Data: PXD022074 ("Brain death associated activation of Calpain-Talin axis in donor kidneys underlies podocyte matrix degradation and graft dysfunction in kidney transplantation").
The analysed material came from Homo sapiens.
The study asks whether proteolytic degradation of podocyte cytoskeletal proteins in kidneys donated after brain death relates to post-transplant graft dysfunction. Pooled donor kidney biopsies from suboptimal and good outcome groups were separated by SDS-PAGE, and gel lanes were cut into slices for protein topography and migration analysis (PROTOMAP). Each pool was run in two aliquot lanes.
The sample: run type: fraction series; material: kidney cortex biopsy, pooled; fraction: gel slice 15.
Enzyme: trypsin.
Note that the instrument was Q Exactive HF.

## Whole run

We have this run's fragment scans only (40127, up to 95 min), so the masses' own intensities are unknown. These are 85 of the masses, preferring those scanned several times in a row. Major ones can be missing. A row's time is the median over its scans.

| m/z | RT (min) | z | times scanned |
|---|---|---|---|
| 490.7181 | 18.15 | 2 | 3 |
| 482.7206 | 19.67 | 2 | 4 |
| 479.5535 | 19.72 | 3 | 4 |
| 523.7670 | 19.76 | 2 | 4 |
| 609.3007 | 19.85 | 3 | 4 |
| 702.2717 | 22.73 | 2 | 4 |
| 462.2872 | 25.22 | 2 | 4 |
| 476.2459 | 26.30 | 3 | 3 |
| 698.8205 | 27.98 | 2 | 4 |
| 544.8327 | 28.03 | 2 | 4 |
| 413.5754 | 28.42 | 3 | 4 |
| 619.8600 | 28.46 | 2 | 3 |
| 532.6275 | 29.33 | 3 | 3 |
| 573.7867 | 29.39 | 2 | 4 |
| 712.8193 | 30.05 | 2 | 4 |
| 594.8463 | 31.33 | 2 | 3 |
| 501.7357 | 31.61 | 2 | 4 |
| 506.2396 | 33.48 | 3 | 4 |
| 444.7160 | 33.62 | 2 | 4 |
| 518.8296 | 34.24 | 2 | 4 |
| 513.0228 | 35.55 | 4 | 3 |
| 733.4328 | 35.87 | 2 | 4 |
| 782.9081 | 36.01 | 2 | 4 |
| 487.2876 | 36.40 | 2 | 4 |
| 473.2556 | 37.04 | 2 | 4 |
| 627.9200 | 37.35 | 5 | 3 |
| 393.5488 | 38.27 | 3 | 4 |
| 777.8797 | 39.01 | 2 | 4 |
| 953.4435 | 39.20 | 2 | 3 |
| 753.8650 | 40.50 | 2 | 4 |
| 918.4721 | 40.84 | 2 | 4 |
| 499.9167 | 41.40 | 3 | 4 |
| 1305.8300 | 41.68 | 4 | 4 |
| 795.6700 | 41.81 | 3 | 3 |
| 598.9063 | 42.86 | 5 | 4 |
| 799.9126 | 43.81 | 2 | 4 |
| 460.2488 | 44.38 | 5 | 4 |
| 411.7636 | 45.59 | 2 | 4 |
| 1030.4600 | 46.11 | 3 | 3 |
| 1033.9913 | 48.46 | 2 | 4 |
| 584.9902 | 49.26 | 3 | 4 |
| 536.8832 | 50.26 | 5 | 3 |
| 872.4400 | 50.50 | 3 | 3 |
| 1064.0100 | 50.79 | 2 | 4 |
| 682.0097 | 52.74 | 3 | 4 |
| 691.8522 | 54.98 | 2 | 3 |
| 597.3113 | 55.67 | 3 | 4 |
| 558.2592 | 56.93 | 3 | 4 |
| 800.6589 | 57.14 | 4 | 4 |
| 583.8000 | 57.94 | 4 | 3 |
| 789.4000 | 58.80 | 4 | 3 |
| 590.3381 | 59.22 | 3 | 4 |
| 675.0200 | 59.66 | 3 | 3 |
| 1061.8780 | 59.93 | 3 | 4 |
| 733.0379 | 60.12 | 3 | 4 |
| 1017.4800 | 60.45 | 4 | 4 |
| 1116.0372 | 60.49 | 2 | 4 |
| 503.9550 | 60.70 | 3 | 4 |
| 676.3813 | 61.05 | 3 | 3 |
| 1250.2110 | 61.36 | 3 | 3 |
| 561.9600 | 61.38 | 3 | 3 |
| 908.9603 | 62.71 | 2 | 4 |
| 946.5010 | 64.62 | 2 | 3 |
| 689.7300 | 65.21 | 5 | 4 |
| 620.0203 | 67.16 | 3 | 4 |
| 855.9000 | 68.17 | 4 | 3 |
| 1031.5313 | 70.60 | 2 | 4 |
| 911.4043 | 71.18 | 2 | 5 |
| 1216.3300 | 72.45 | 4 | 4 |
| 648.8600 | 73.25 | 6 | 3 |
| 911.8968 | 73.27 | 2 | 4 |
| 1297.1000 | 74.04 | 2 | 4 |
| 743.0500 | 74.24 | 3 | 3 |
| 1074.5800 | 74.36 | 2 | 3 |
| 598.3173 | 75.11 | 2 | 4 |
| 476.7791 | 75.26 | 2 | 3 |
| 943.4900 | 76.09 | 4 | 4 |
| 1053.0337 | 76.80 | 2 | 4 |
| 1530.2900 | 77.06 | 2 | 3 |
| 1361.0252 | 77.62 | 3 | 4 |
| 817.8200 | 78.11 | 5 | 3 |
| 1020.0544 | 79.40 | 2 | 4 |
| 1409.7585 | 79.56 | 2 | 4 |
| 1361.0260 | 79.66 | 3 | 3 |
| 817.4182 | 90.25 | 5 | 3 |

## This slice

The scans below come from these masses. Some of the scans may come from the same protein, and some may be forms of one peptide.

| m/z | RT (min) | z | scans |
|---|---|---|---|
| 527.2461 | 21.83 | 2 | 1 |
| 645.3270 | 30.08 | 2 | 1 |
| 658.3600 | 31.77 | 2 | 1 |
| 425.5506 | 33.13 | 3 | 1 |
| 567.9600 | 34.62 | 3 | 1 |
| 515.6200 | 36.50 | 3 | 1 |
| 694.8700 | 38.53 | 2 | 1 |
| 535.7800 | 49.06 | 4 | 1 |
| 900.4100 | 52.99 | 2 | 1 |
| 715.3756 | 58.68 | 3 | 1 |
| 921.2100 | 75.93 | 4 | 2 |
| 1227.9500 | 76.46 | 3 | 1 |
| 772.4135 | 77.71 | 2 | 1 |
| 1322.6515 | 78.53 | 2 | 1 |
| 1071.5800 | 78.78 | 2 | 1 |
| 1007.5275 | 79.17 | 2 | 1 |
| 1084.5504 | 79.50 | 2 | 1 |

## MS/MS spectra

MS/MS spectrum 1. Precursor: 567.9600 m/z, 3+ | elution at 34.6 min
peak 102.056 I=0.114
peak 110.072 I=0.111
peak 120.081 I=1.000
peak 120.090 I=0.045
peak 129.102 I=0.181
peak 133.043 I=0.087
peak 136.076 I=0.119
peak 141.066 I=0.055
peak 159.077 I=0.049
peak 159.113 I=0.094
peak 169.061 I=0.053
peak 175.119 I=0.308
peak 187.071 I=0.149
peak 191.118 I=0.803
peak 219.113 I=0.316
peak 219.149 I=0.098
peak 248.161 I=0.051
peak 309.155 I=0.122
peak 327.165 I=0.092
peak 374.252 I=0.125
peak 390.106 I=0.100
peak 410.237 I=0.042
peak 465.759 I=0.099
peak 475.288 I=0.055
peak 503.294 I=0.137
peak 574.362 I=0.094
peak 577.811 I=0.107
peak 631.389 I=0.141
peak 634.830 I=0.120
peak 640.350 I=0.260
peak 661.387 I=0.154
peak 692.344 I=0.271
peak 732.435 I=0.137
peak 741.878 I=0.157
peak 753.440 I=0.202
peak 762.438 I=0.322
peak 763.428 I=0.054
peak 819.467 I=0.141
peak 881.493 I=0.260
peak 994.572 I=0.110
Sequence: AFVDNC[Carbamidomethyl]LQLHEAKR as its M+1 isotope
Assignment confidence: almost certain
From: Long-chain specific acyl-CoA dehydrogenase, mitochondrial (ACADL, P28330)
Annotation:
mz,ion
102.056,imm E
110.072,imm H
120.081,imm F
133.043,imm C(cam)
175.119,y1
191.118,a2
219.113,b2
374.252,y3
390.106,int. DNC[Carbamidomethyl]
503.294,y4
577.811,y9 2+
634.830,y10 2+
640.350,y5
692.344,y11 2+
741.878,y12 2+
753.440,y6
881.493,y7
994.572,y8

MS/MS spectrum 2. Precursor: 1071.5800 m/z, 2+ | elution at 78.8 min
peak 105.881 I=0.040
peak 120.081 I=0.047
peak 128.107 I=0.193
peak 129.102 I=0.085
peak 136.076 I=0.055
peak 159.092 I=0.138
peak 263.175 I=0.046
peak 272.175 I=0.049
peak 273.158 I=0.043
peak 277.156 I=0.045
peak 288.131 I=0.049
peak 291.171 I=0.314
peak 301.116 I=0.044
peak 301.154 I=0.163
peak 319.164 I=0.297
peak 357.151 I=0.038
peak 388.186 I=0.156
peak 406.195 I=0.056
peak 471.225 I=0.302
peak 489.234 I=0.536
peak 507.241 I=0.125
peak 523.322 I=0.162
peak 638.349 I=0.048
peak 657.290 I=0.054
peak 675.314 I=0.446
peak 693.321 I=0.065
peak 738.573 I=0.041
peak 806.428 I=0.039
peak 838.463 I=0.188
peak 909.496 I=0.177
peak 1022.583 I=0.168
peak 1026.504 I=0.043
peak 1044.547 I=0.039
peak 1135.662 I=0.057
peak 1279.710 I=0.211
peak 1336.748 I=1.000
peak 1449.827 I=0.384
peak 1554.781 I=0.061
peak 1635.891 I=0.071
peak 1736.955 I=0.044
Sequence: [Acetyl]-LYSTWIGGSILASLDTFKK
Assignment confidence: highly likely
From: Alpha-centractin (ACTR1A, P61163) (or a close relative)
Annotation:
mz,ion
120.081,imm F
128.107,a1
129.102,y1-H2O
136.076,imm Y
159.092,imm W
288.131,int. TW
291.171,a2
301.154,b2-H2O
319.164,b2
388.186,b3-H2O
406.195,b3
489.234,b4-H2O
507.241,b4
523.322,y4
638.349,y5
675.314,b5-H2O
693.321,b5
838.463,y7
909.496,y8
1022.583,y9
1135.662,y10
1279.710,y12
1336.748,y13
1449.827,y14
1635.891,y15
1736.955,y16

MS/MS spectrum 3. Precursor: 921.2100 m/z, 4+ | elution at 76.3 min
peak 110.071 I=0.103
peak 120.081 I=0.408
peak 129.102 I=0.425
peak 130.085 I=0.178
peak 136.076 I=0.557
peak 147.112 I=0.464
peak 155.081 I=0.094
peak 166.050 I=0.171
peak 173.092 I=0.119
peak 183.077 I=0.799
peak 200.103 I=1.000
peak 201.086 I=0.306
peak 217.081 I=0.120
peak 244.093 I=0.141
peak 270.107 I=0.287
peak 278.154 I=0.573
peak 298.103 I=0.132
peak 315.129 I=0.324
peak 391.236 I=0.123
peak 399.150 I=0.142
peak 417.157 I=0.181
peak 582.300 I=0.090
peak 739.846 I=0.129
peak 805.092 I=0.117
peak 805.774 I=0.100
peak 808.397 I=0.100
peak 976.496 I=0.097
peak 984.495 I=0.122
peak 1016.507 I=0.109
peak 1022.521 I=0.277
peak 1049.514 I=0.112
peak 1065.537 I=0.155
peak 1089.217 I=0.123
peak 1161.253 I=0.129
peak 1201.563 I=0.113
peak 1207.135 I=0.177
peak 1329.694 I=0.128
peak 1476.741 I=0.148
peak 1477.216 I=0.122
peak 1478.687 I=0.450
Sequence: AQDTAELFFEDIRLPASALLGEENKGFYYIMK as its M+2 isotope
Assignment confidence: more likely than not
Close rivals: AQ[Deamidated]DTAELFFEDIRLPASALLGEENKGFYYIMK as its M+1 isotope - less likely
From: Long-chain specific acyl-CoA dehydrogenase, mitochondrial (ACADL, P28330)
Annotation for the leading candidate:
mz,ion
120.081,imm F
129.102,y1-H2O
130.085,y1-NH3
136.076,imm Y
147.112,y1
155.081,int. TA-H2O
173.092,int. TA
183.077,b2-NH3
200.103,b2
201.086,int. AE
217.081,int. DT
244.093,int. QD
278.154,y2
298.103,b3-NH3
315.129,b3
391.236,y3
399.150,b4-NH3
417.157,int. DTAE
582.300,y9 2+
739.846,y12 2+
805.092,y21 3+
984.495,y25 3+
1207.135,y21 2+
1478.687,y12

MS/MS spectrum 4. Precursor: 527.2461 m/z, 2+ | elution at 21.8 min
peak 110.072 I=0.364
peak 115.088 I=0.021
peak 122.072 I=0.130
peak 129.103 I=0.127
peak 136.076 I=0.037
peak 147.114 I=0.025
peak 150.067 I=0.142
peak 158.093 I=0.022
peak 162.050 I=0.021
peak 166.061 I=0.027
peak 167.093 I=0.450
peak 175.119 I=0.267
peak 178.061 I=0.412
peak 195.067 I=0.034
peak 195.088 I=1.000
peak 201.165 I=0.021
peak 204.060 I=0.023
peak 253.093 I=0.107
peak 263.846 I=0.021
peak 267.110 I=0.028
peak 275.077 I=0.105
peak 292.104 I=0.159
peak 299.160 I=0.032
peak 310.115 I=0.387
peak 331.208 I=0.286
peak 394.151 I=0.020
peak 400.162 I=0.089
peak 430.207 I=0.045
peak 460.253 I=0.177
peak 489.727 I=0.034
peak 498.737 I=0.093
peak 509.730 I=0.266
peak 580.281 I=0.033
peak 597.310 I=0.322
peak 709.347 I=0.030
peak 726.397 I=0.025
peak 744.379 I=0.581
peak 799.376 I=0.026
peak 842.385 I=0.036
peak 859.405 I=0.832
Sequence: GHDFHEGVR
Assignment confidence: almost certain
From: 3-hydroxyisobutyryl-CoA hydrolase, mitochondrial (HIBCH, Q6NVY1)
Annotation:
mz,ion
110.072,imm H
158.093,y1-NH3
167.093,a2
175.119,y1
195.088,b2
253.093,int. HD
267.110,int. HE
292.104,b3-H2O
299.160,y5 2+
310.115,b3
331.208,y3
400.162,int. HDF
430.207,y7 2+
460.253,y4
489.727,y8-H2O 2+
498.737,y8 2+
580.281,y5-NH3
597.310,y5
744.379,y6
842.385,y7-NH3
859.405,y7

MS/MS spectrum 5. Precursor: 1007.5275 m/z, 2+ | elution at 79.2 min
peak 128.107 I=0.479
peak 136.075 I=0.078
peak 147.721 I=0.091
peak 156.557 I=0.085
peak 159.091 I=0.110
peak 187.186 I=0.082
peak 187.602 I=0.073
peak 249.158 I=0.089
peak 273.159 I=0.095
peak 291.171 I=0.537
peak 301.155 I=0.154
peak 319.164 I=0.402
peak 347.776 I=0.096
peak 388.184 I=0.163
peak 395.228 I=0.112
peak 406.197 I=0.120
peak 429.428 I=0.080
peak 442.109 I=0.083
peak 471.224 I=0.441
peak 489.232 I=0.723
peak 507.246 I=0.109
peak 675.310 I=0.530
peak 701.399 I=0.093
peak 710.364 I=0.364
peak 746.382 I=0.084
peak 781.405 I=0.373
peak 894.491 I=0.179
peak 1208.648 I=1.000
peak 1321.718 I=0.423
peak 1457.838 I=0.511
Relative to scan 2, this peptide measures about 128.10 Da lighter. Recurring here: that scan's b2, b3 and b4. Shifted by that mass: that scan's y7 to 710.364 (y6 here), y8 to 781.405 (y7 here), y9 to 894.491 (y8 here), y13 to 1208.648 (y12 here), y14 to 1321.718 (y13 here).
Sequence: [Acetyl]-LYSTWIGGSILASLDTFK
Assignment confidence: highly likely
From: Alpha-centractin (ACTR1A, P61163) (or a close relative)
Annotation:
mz,ion
128.107,a1
136.075,imm Y
159.091,imm W
291.171,a2
301.155,b2-H2O
319.164,b2
388.184,b3-H2O
395.228,y3
406.197,b3
489.232,b4-H2O
507.246,b4
675.310,b5-H2O
710.364,y6
781.405,y7
894.491,y8
1208.648,y12
1321.718,y13

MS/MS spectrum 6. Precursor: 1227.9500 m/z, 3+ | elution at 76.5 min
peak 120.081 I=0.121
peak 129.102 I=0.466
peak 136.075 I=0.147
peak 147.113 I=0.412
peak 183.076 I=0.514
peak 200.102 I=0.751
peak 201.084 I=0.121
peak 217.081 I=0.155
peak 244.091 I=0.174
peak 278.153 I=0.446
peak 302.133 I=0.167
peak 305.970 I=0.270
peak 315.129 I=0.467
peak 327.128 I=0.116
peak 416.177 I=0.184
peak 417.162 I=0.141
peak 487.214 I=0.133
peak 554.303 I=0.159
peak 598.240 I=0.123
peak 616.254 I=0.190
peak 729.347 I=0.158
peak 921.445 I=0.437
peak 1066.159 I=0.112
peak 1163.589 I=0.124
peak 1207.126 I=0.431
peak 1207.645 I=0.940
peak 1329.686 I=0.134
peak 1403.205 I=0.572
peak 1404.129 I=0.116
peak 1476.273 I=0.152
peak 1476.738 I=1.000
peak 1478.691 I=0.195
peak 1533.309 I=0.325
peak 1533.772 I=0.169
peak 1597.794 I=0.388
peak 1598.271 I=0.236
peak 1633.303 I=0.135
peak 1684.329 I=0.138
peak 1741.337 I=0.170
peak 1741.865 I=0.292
Sequence: AQDTAELFFEDIRLPASALLGEEN[Deamidated]KGFYYIMK as its M+1 isotope
Assignment confidence: highly likely
From: Long-chain specific acyl-CoA dehydrogenase, mitochondrial (ACADL, P28330)
Annotation:
mz,ion
120.081,imm F
129.102,y1-H2O
136.075,imm Y
147.113,y1
183.076,b2-NH3
200.102,b2
201.084,int. AE
217.081,int. DT
244.091,int. QD
278.153,y2
302.133,int. TAE
315.129,b3
416.177,b4
417.162,int. DTAE
487.214,b5
554.303,y4
598.240,b6-H2O
616.254,b6
729.347,b7
921.445,y7
1207.645,y21 2+
1329.686,y23 2+
1403.205,y24 2+
1476.738,y25 2+
1533.309,y26 2+
1597.794,y27 2+
1633.303,y28 2+
1741.337,y30 2+

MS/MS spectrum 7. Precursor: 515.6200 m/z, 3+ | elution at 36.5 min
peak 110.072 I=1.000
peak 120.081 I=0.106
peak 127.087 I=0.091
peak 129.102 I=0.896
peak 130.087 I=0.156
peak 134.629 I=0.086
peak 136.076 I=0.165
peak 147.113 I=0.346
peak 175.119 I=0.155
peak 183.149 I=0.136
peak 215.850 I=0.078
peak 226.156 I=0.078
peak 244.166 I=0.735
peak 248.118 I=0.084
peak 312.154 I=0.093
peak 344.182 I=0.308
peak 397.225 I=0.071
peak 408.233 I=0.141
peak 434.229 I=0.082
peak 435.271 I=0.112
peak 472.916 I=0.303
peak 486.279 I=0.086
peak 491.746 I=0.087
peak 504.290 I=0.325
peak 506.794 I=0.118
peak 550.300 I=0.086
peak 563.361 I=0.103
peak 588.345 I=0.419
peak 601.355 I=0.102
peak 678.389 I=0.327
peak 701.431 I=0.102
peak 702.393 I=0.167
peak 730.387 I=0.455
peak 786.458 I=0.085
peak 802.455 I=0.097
Sequence: RIFSPEHDIFRK
Assignment confidence: highly likely
From: Long-chain specific acyl-CoA dehydrogenase, mitochondrial (ACADL, P28330)
Annotation:
mz,ion
110.072,imm H
120.081,imm F
127.087,b2-NH3 2+
129.102,y1-H2O
130.087,y1-NH3
147.113,y1
408.233,y6 2+
434.229,b7 2+
486.279,b4-H2O
491.746,b8 2+
504.290,b4
563.361,y4
601.355,b5
678.389,y5
702.393,a6
730.387,b6

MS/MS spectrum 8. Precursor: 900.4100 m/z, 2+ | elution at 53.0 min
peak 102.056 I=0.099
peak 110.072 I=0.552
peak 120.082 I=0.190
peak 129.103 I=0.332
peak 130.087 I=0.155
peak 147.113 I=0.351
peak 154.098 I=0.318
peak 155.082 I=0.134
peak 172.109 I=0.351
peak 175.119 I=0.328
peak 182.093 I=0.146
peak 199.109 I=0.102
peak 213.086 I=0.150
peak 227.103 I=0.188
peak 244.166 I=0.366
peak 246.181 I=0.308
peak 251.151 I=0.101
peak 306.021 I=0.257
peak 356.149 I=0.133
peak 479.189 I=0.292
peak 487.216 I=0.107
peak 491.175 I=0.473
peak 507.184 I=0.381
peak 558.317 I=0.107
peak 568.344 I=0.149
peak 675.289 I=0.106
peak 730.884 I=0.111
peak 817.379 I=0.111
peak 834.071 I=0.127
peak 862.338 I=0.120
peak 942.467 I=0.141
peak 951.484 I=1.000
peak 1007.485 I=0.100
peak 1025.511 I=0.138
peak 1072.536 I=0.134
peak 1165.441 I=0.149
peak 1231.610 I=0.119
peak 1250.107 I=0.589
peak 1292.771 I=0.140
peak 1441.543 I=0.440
Sequence: [Delta:H(2)C(2)]-EGYDFHSSSEFEIVK
Assignment confidence: highly likely
From: Alpha-centractin (ACTR1A, P61163)
Annotation:
mz,ion
102.056,imm E
110.072,imm H
120.082,imm F
129.103,y1-H2O
130.087,y1-NH3
147.113,y1
213.086,b2
246.181,y2
491.175,b4
862.338,b7
1025.511,y9
1165.441,b10
1441.543,b12

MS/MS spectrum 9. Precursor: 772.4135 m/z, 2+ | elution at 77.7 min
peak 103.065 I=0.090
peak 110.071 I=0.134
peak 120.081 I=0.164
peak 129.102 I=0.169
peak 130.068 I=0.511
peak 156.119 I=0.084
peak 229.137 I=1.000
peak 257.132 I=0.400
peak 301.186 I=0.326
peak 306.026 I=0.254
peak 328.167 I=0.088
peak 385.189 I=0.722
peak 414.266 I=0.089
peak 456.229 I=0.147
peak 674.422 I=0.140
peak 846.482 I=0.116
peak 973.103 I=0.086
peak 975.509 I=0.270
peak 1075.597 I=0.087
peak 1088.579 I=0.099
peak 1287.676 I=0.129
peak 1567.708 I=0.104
Sequence: [Delta:H(2)C(2)]-VMAGALEGDIFIGPK
Assignment confidence: more likely than not
Close rivals: [Delta:H(2)C(2)]-VMAGALEGDLFIGPK - less likely
From: Alpha-centractin (ACTR1A, P61163) (or a close relative)
Annotation for the leading candidate:
mz,ion
120.081,imm F
129.102,y1-H2O
229.137,a2
257.132,b2
301.186,y3
328.167,b3
385.189,b4
414.266,y4
456.229,b5
674.422,y6
846.482,y8
975.509,y9
1088.579,y10
1287.676,y13

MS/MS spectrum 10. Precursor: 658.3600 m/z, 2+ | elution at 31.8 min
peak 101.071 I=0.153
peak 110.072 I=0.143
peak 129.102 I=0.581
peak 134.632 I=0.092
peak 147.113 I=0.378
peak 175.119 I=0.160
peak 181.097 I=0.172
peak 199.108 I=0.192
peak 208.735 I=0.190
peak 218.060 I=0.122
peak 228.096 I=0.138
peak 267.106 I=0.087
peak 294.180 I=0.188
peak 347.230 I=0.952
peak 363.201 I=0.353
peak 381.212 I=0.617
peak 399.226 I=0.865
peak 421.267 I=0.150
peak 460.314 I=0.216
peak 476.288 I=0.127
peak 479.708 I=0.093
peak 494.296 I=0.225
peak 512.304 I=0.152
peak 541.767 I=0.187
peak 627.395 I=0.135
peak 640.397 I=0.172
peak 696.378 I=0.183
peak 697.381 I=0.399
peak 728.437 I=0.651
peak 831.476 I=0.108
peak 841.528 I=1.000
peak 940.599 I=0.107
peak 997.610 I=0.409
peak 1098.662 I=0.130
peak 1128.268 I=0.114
Sequence: GC[Carbamidomethyl]TGVITLNRPK
Assignment confidence: almost certain
From: 3-hydroxyisobutyryl-CoA hydrolase, mitochondrial (HIBCH, Q6NVY1)
Annotation:
mz,ion
129.102,y1-H2O
147.113,y1
218.060,b2
421.267,y7 2+
627.395,y5
728.437,y6
841.528,y7
940.599,y8
997.610,y9
1098.662,y10

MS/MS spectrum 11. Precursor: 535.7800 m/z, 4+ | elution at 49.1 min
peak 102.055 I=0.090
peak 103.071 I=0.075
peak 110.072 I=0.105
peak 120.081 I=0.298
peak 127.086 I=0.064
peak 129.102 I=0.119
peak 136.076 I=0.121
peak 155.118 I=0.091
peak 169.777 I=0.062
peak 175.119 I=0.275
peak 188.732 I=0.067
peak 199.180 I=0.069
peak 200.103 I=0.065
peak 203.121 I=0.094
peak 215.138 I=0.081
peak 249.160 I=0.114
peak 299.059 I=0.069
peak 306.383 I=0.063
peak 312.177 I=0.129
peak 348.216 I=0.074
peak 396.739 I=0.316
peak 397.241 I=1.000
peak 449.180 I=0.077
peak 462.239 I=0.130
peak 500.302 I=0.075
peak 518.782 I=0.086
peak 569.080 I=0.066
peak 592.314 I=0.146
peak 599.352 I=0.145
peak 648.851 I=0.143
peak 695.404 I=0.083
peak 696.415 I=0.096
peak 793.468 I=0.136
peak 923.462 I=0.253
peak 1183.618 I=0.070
Sequence: VMAGALEGDLFIGPKAEEHR
Assignment confidence: about even
Close rivals: VMAGALEGDIFIGPKAEEHR - about even
From: Alpha-centractin (ACTR1A, P61163) (or a close relative)
Annotation for the leading candidate:
mz,ion
102.055,imm E
110.072,imm H
120.081,imm F
175.119,y1
200.103,int. AGA
203.121,a2
312.177,y2
462.239,y8 2+
518.782,y9 2+
592.314,y10 2+
648.851,y11 2+
923.462,y8
1183.618,y10

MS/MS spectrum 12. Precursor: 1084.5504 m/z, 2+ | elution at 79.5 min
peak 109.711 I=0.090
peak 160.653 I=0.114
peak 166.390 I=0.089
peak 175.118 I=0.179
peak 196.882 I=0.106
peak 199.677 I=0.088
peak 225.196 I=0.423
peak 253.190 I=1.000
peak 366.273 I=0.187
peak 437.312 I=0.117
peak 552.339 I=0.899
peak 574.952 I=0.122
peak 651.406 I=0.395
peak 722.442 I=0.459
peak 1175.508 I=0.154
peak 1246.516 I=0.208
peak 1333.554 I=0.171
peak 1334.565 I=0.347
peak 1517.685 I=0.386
Sequence: [Delta:H(2)C(2)]-LLIADVAISASEFMFEETR
Assignment confidence: highly likely
From: Long-chain specific acyl-CoA dehydrogenase, mitochondrial (ACADL, P28330)
Annotation:
mz,ion
175.118,y1
225.196,a2
253.190,b2
366.273,b3
437.312,b4
552.339,b5
651.406,b6
722.442,b7
1175.508,y9
1333.554,y11
1517.685,y13

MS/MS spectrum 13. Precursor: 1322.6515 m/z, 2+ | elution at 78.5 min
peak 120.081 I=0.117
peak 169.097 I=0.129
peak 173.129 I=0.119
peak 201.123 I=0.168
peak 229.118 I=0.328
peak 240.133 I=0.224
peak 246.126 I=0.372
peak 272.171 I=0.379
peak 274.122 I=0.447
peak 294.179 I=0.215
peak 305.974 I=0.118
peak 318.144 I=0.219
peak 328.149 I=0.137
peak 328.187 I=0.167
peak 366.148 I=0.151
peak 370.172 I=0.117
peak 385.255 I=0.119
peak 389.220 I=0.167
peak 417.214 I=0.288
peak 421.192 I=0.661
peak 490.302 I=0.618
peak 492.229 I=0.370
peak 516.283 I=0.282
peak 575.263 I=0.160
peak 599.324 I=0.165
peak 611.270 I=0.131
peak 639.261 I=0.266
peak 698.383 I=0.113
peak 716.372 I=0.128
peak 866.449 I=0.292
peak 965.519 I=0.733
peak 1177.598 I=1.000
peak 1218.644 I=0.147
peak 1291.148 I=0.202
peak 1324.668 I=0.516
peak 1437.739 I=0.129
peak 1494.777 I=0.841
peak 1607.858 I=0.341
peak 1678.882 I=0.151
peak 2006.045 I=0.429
Sequence: C[Carbamidomethyl]LFAM[Oxidation]PETAIGLFPDVGGGYFLPR
Assignment confidence: almost certain
From: 3-hydroxyisobutyryl-CoA hydrolase, mitochondrial (HIBCH, Q6NVY1)
Annotation:
mz,ion
120.081,imm F
246.126,a2
272.171,y2
274.122,b2
328.149,int. PET
366.148,int. FAM[Oxidation]
385.255,y3
421.192,b3
492.229,b4
575.263,b5-CH4SO
611.270,a5
639.261,b5
866.449,y8
965.519,y9
1177.598,y11
1324.668,y12
1437.739,y13
1494.777,y14
1607.858,y15
1678.882,y16
2006.045,y19

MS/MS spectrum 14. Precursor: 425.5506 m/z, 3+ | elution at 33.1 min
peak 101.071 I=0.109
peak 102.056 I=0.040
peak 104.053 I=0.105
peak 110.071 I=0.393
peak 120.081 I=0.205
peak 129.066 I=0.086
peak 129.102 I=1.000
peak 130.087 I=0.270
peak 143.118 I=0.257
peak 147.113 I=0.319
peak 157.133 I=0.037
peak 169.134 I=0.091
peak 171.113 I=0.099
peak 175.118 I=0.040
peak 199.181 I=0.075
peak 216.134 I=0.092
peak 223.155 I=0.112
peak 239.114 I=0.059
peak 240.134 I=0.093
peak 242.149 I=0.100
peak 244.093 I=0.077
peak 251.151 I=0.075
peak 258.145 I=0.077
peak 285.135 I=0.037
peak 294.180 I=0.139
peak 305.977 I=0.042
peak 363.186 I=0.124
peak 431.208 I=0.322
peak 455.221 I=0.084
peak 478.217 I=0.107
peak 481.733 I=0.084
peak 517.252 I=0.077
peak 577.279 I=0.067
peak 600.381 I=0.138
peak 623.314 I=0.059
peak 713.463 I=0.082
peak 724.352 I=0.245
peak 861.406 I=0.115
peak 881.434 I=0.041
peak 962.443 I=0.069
Sequence: AGIATHFVDSEK
Assignment confidence: almost certain
From: 3-hydroxyisobutyryl-CoA hydrolase, mitochondrial (HIBCH, Q6NVY1)
Annotation:
mz,ion
101.071,a2
102.056,imm E
110.071,imm H
120.081,imm F
129.066,b2
129.102,y1-H2O
130.087,y1-NH3
143.118,int. GI-CO
147.113,y1
171.113,int. GI
239.114,int. TH
242.149,b3
258.145,y2-H2O
285.135,int. HF
363.186,y3
431.208,y7 2+
478.217,y4
481.733,y8 2+
517.252,y9 2+
577.279,y5
724.352,y6
861.406,y7

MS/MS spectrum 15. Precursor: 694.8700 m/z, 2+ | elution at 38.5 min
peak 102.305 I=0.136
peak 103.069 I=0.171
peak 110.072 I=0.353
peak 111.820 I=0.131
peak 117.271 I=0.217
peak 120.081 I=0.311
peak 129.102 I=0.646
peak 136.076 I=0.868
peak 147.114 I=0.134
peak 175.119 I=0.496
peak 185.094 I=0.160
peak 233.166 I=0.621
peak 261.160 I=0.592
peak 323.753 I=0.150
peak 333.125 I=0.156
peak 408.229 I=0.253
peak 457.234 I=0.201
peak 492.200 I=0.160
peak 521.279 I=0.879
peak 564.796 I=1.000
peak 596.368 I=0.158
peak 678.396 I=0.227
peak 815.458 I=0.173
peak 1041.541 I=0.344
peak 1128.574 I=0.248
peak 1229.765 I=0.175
Against scan 7, the neutral mass is about 156.11 Da lighter. Recurring here: scan 7's y1, y5 and y6 2+.
Sequence: IFSPEHDIFRK
Assignment confidence: almost certain
From: Long-chain specific acyl-CoA dehydrogenase, mitochondrial (ACADL, P28330)
Annotation:
mz,ion
110.072,imm H
120.081,imm F
129.102,y1-H2O
147.114,y1
185.094,int. SP
233.166,a2
261.160,b2
408.229,y6 2+
521.279,y8 2+
564.796,y9 2+
678.396,y5
815.458,y6
1041.541,y8
1128.574,y9

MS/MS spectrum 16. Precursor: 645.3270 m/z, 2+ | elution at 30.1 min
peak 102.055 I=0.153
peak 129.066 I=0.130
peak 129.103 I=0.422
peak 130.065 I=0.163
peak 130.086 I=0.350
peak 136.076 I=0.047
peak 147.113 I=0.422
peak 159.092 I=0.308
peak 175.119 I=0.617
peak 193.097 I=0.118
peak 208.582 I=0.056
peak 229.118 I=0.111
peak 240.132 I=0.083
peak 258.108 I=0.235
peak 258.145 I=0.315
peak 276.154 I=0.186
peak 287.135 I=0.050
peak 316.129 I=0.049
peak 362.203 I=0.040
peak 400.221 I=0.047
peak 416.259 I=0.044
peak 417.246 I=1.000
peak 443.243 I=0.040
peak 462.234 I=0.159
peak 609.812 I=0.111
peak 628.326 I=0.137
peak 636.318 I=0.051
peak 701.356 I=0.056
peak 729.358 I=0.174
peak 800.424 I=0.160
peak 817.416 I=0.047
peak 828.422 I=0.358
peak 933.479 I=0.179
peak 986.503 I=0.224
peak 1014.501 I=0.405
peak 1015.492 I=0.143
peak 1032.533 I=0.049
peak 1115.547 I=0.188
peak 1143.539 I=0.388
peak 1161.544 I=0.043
Sequence: AGEVSREVWEK
Assignment confidence: almost certain
From: Long-chain specific acyl-CoA dehydrogenase, mitochondrial (ACADL, P28330)
Annotation:
mz,ion
102.055,imm E
129.066,b2
129.103,y1-H2O
130.086,y1-NH3
147.113,y1
159.092,imm W
229.118,int. EV
258.108,b3
258.145,y2-H2O
276.154,y2
316.129,int. WE
462.234,y3
609.812,y10 2+
636.318,precursor-H2O 2+
701.356,a7
729.358,b7
800.424,a8
828.422,b8
933.479,y7
986.503,a9
1014.501,b9
1115.547,a10
1143.539,b10

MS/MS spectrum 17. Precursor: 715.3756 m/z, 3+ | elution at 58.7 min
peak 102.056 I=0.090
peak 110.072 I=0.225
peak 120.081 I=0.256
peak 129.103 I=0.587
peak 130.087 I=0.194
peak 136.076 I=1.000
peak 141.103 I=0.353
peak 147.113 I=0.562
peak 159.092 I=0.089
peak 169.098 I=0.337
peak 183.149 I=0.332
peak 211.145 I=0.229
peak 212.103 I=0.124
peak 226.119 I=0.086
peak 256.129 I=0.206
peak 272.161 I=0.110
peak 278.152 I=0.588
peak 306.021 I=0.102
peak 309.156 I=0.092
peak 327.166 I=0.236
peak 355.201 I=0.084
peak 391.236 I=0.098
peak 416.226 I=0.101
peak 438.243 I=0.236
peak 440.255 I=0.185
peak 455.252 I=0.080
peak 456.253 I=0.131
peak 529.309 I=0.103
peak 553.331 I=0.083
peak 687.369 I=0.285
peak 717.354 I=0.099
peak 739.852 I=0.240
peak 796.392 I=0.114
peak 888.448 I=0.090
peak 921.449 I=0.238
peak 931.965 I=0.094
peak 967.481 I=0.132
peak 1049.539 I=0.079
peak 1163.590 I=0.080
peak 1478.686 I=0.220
Sequence: LPASALLGEENKGFYYIMK
Assignment confidence: almost certain
From: Long-chain specific acyl-CoA dehydrogenase, mitochondrial (ACADL, P28330)
Annotation:
mz,ion
102.056,imm E
120.081,imm F
129.103,y1-H2O
130.087,y1-NH3
136.076,imm Y
141.103,int. PA-CO
147.113,y1
169.098,int. PA
183.149,a2
211.145,b2
256.129,int. PAS
272.161,int. SAL
278.152,y2
327.166,int. PASA
391.236,y3
440.255,b5
553.331,b6
717.354,y5
739.852,y12 2+
796.392,y13 2+
888.448,y15 2+
921.449,y7
931.965,y16 2+
967.481,y17 2+
1049.539,y8
1163.590,y9
1478.686,y12

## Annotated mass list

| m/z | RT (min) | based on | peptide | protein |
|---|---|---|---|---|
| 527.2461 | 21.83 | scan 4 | GHDFHEGVR | HIBCH |
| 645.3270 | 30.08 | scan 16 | AGEVSREVWEK | ACADL |
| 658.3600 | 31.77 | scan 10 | GC[Carbamidomethyl]TGVITLNRPK | HIBCH |
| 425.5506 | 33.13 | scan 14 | AGIATHFVDSEK | HIBCH |
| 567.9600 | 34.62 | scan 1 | AFVDNC[Carbamidomethyl]LQLHEAKR as its M+1 isotope | ACADL |
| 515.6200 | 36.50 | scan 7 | RIFSPEHDIFRK | ACADL |
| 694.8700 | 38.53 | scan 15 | IFSPEHDIFRK | ACADL |
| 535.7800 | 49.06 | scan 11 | VMAGALEGDLFIGPKAEEHR (I or L uncertain) | ACTR1A (or a close relative) |
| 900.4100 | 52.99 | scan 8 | [Delta:H(2)C(2)]-EGYDFHSSSEFEIVK | ACTR1A |
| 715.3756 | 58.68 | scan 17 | LPASALLGEENKGFYYIMK | ACADL |
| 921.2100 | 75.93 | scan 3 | AQDTAELFFEDIRLPASALLGEENKGFYYIMK as its M+2 isotope (uncertain) | ACADL |
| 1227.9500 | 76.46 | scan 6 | AQDTAELFFEDIRLPASALLGEEN[Deamidated]KGFYYIMK as its M+1 isotope | ACADL |
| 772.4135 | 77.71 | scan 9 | [Delta:H(2)C(2)]-VMAGALEGDIFIGPK (I or L uncertain) | ACTR1A (or a close relative) |
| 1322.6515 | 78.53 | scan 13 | C[Carbamidomethyl]LFAM[Oxidation]PETAIGLFPDVGGGYFLPR | HIBCH |
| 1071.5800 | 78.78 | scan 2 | [Acetyl]-LYSTWIGGSILASLDTFKK | ACTR1A (or a close relative) |
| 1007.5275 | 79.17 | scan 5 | [Acetyl]-LYSTWIGGSILASLDTFK | ACTR1A (or a close relative) |
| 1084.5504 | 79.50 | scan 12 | [Delta:H(2)C(2)]-LLIADVAISASEFMFEETR | ACADL |

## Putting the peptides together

- Scans 1, 3, 6, 7, 12, 15, 16 and 17: 7 peptides of Long-chain specific acyl-CoA dehydrogenase, mitochondrial (ACADL, P28330). These scans cover residues 51-62, 82-92, 255-286, 293-311 and 346-359 of its 430 residues.
- Scans 2, 5, 8, 9 and 11: 5 peptides of Alpha-centractin (ACTR1A, P61163). These scans cover residues 47-66, 201-215 and 337-355 of its 376 residues. 4 of the peptides could also come from a close relative.
- Scans 4, 10, 13 and 14: 4 peptides of 3-hydroxyisobutyryl-CoA hydrolase, mitochondrial (HIBCH, Q6NVY1). These scans cover residues 44-55, 163-186, 210-221 and 339-347 of its 386 residues.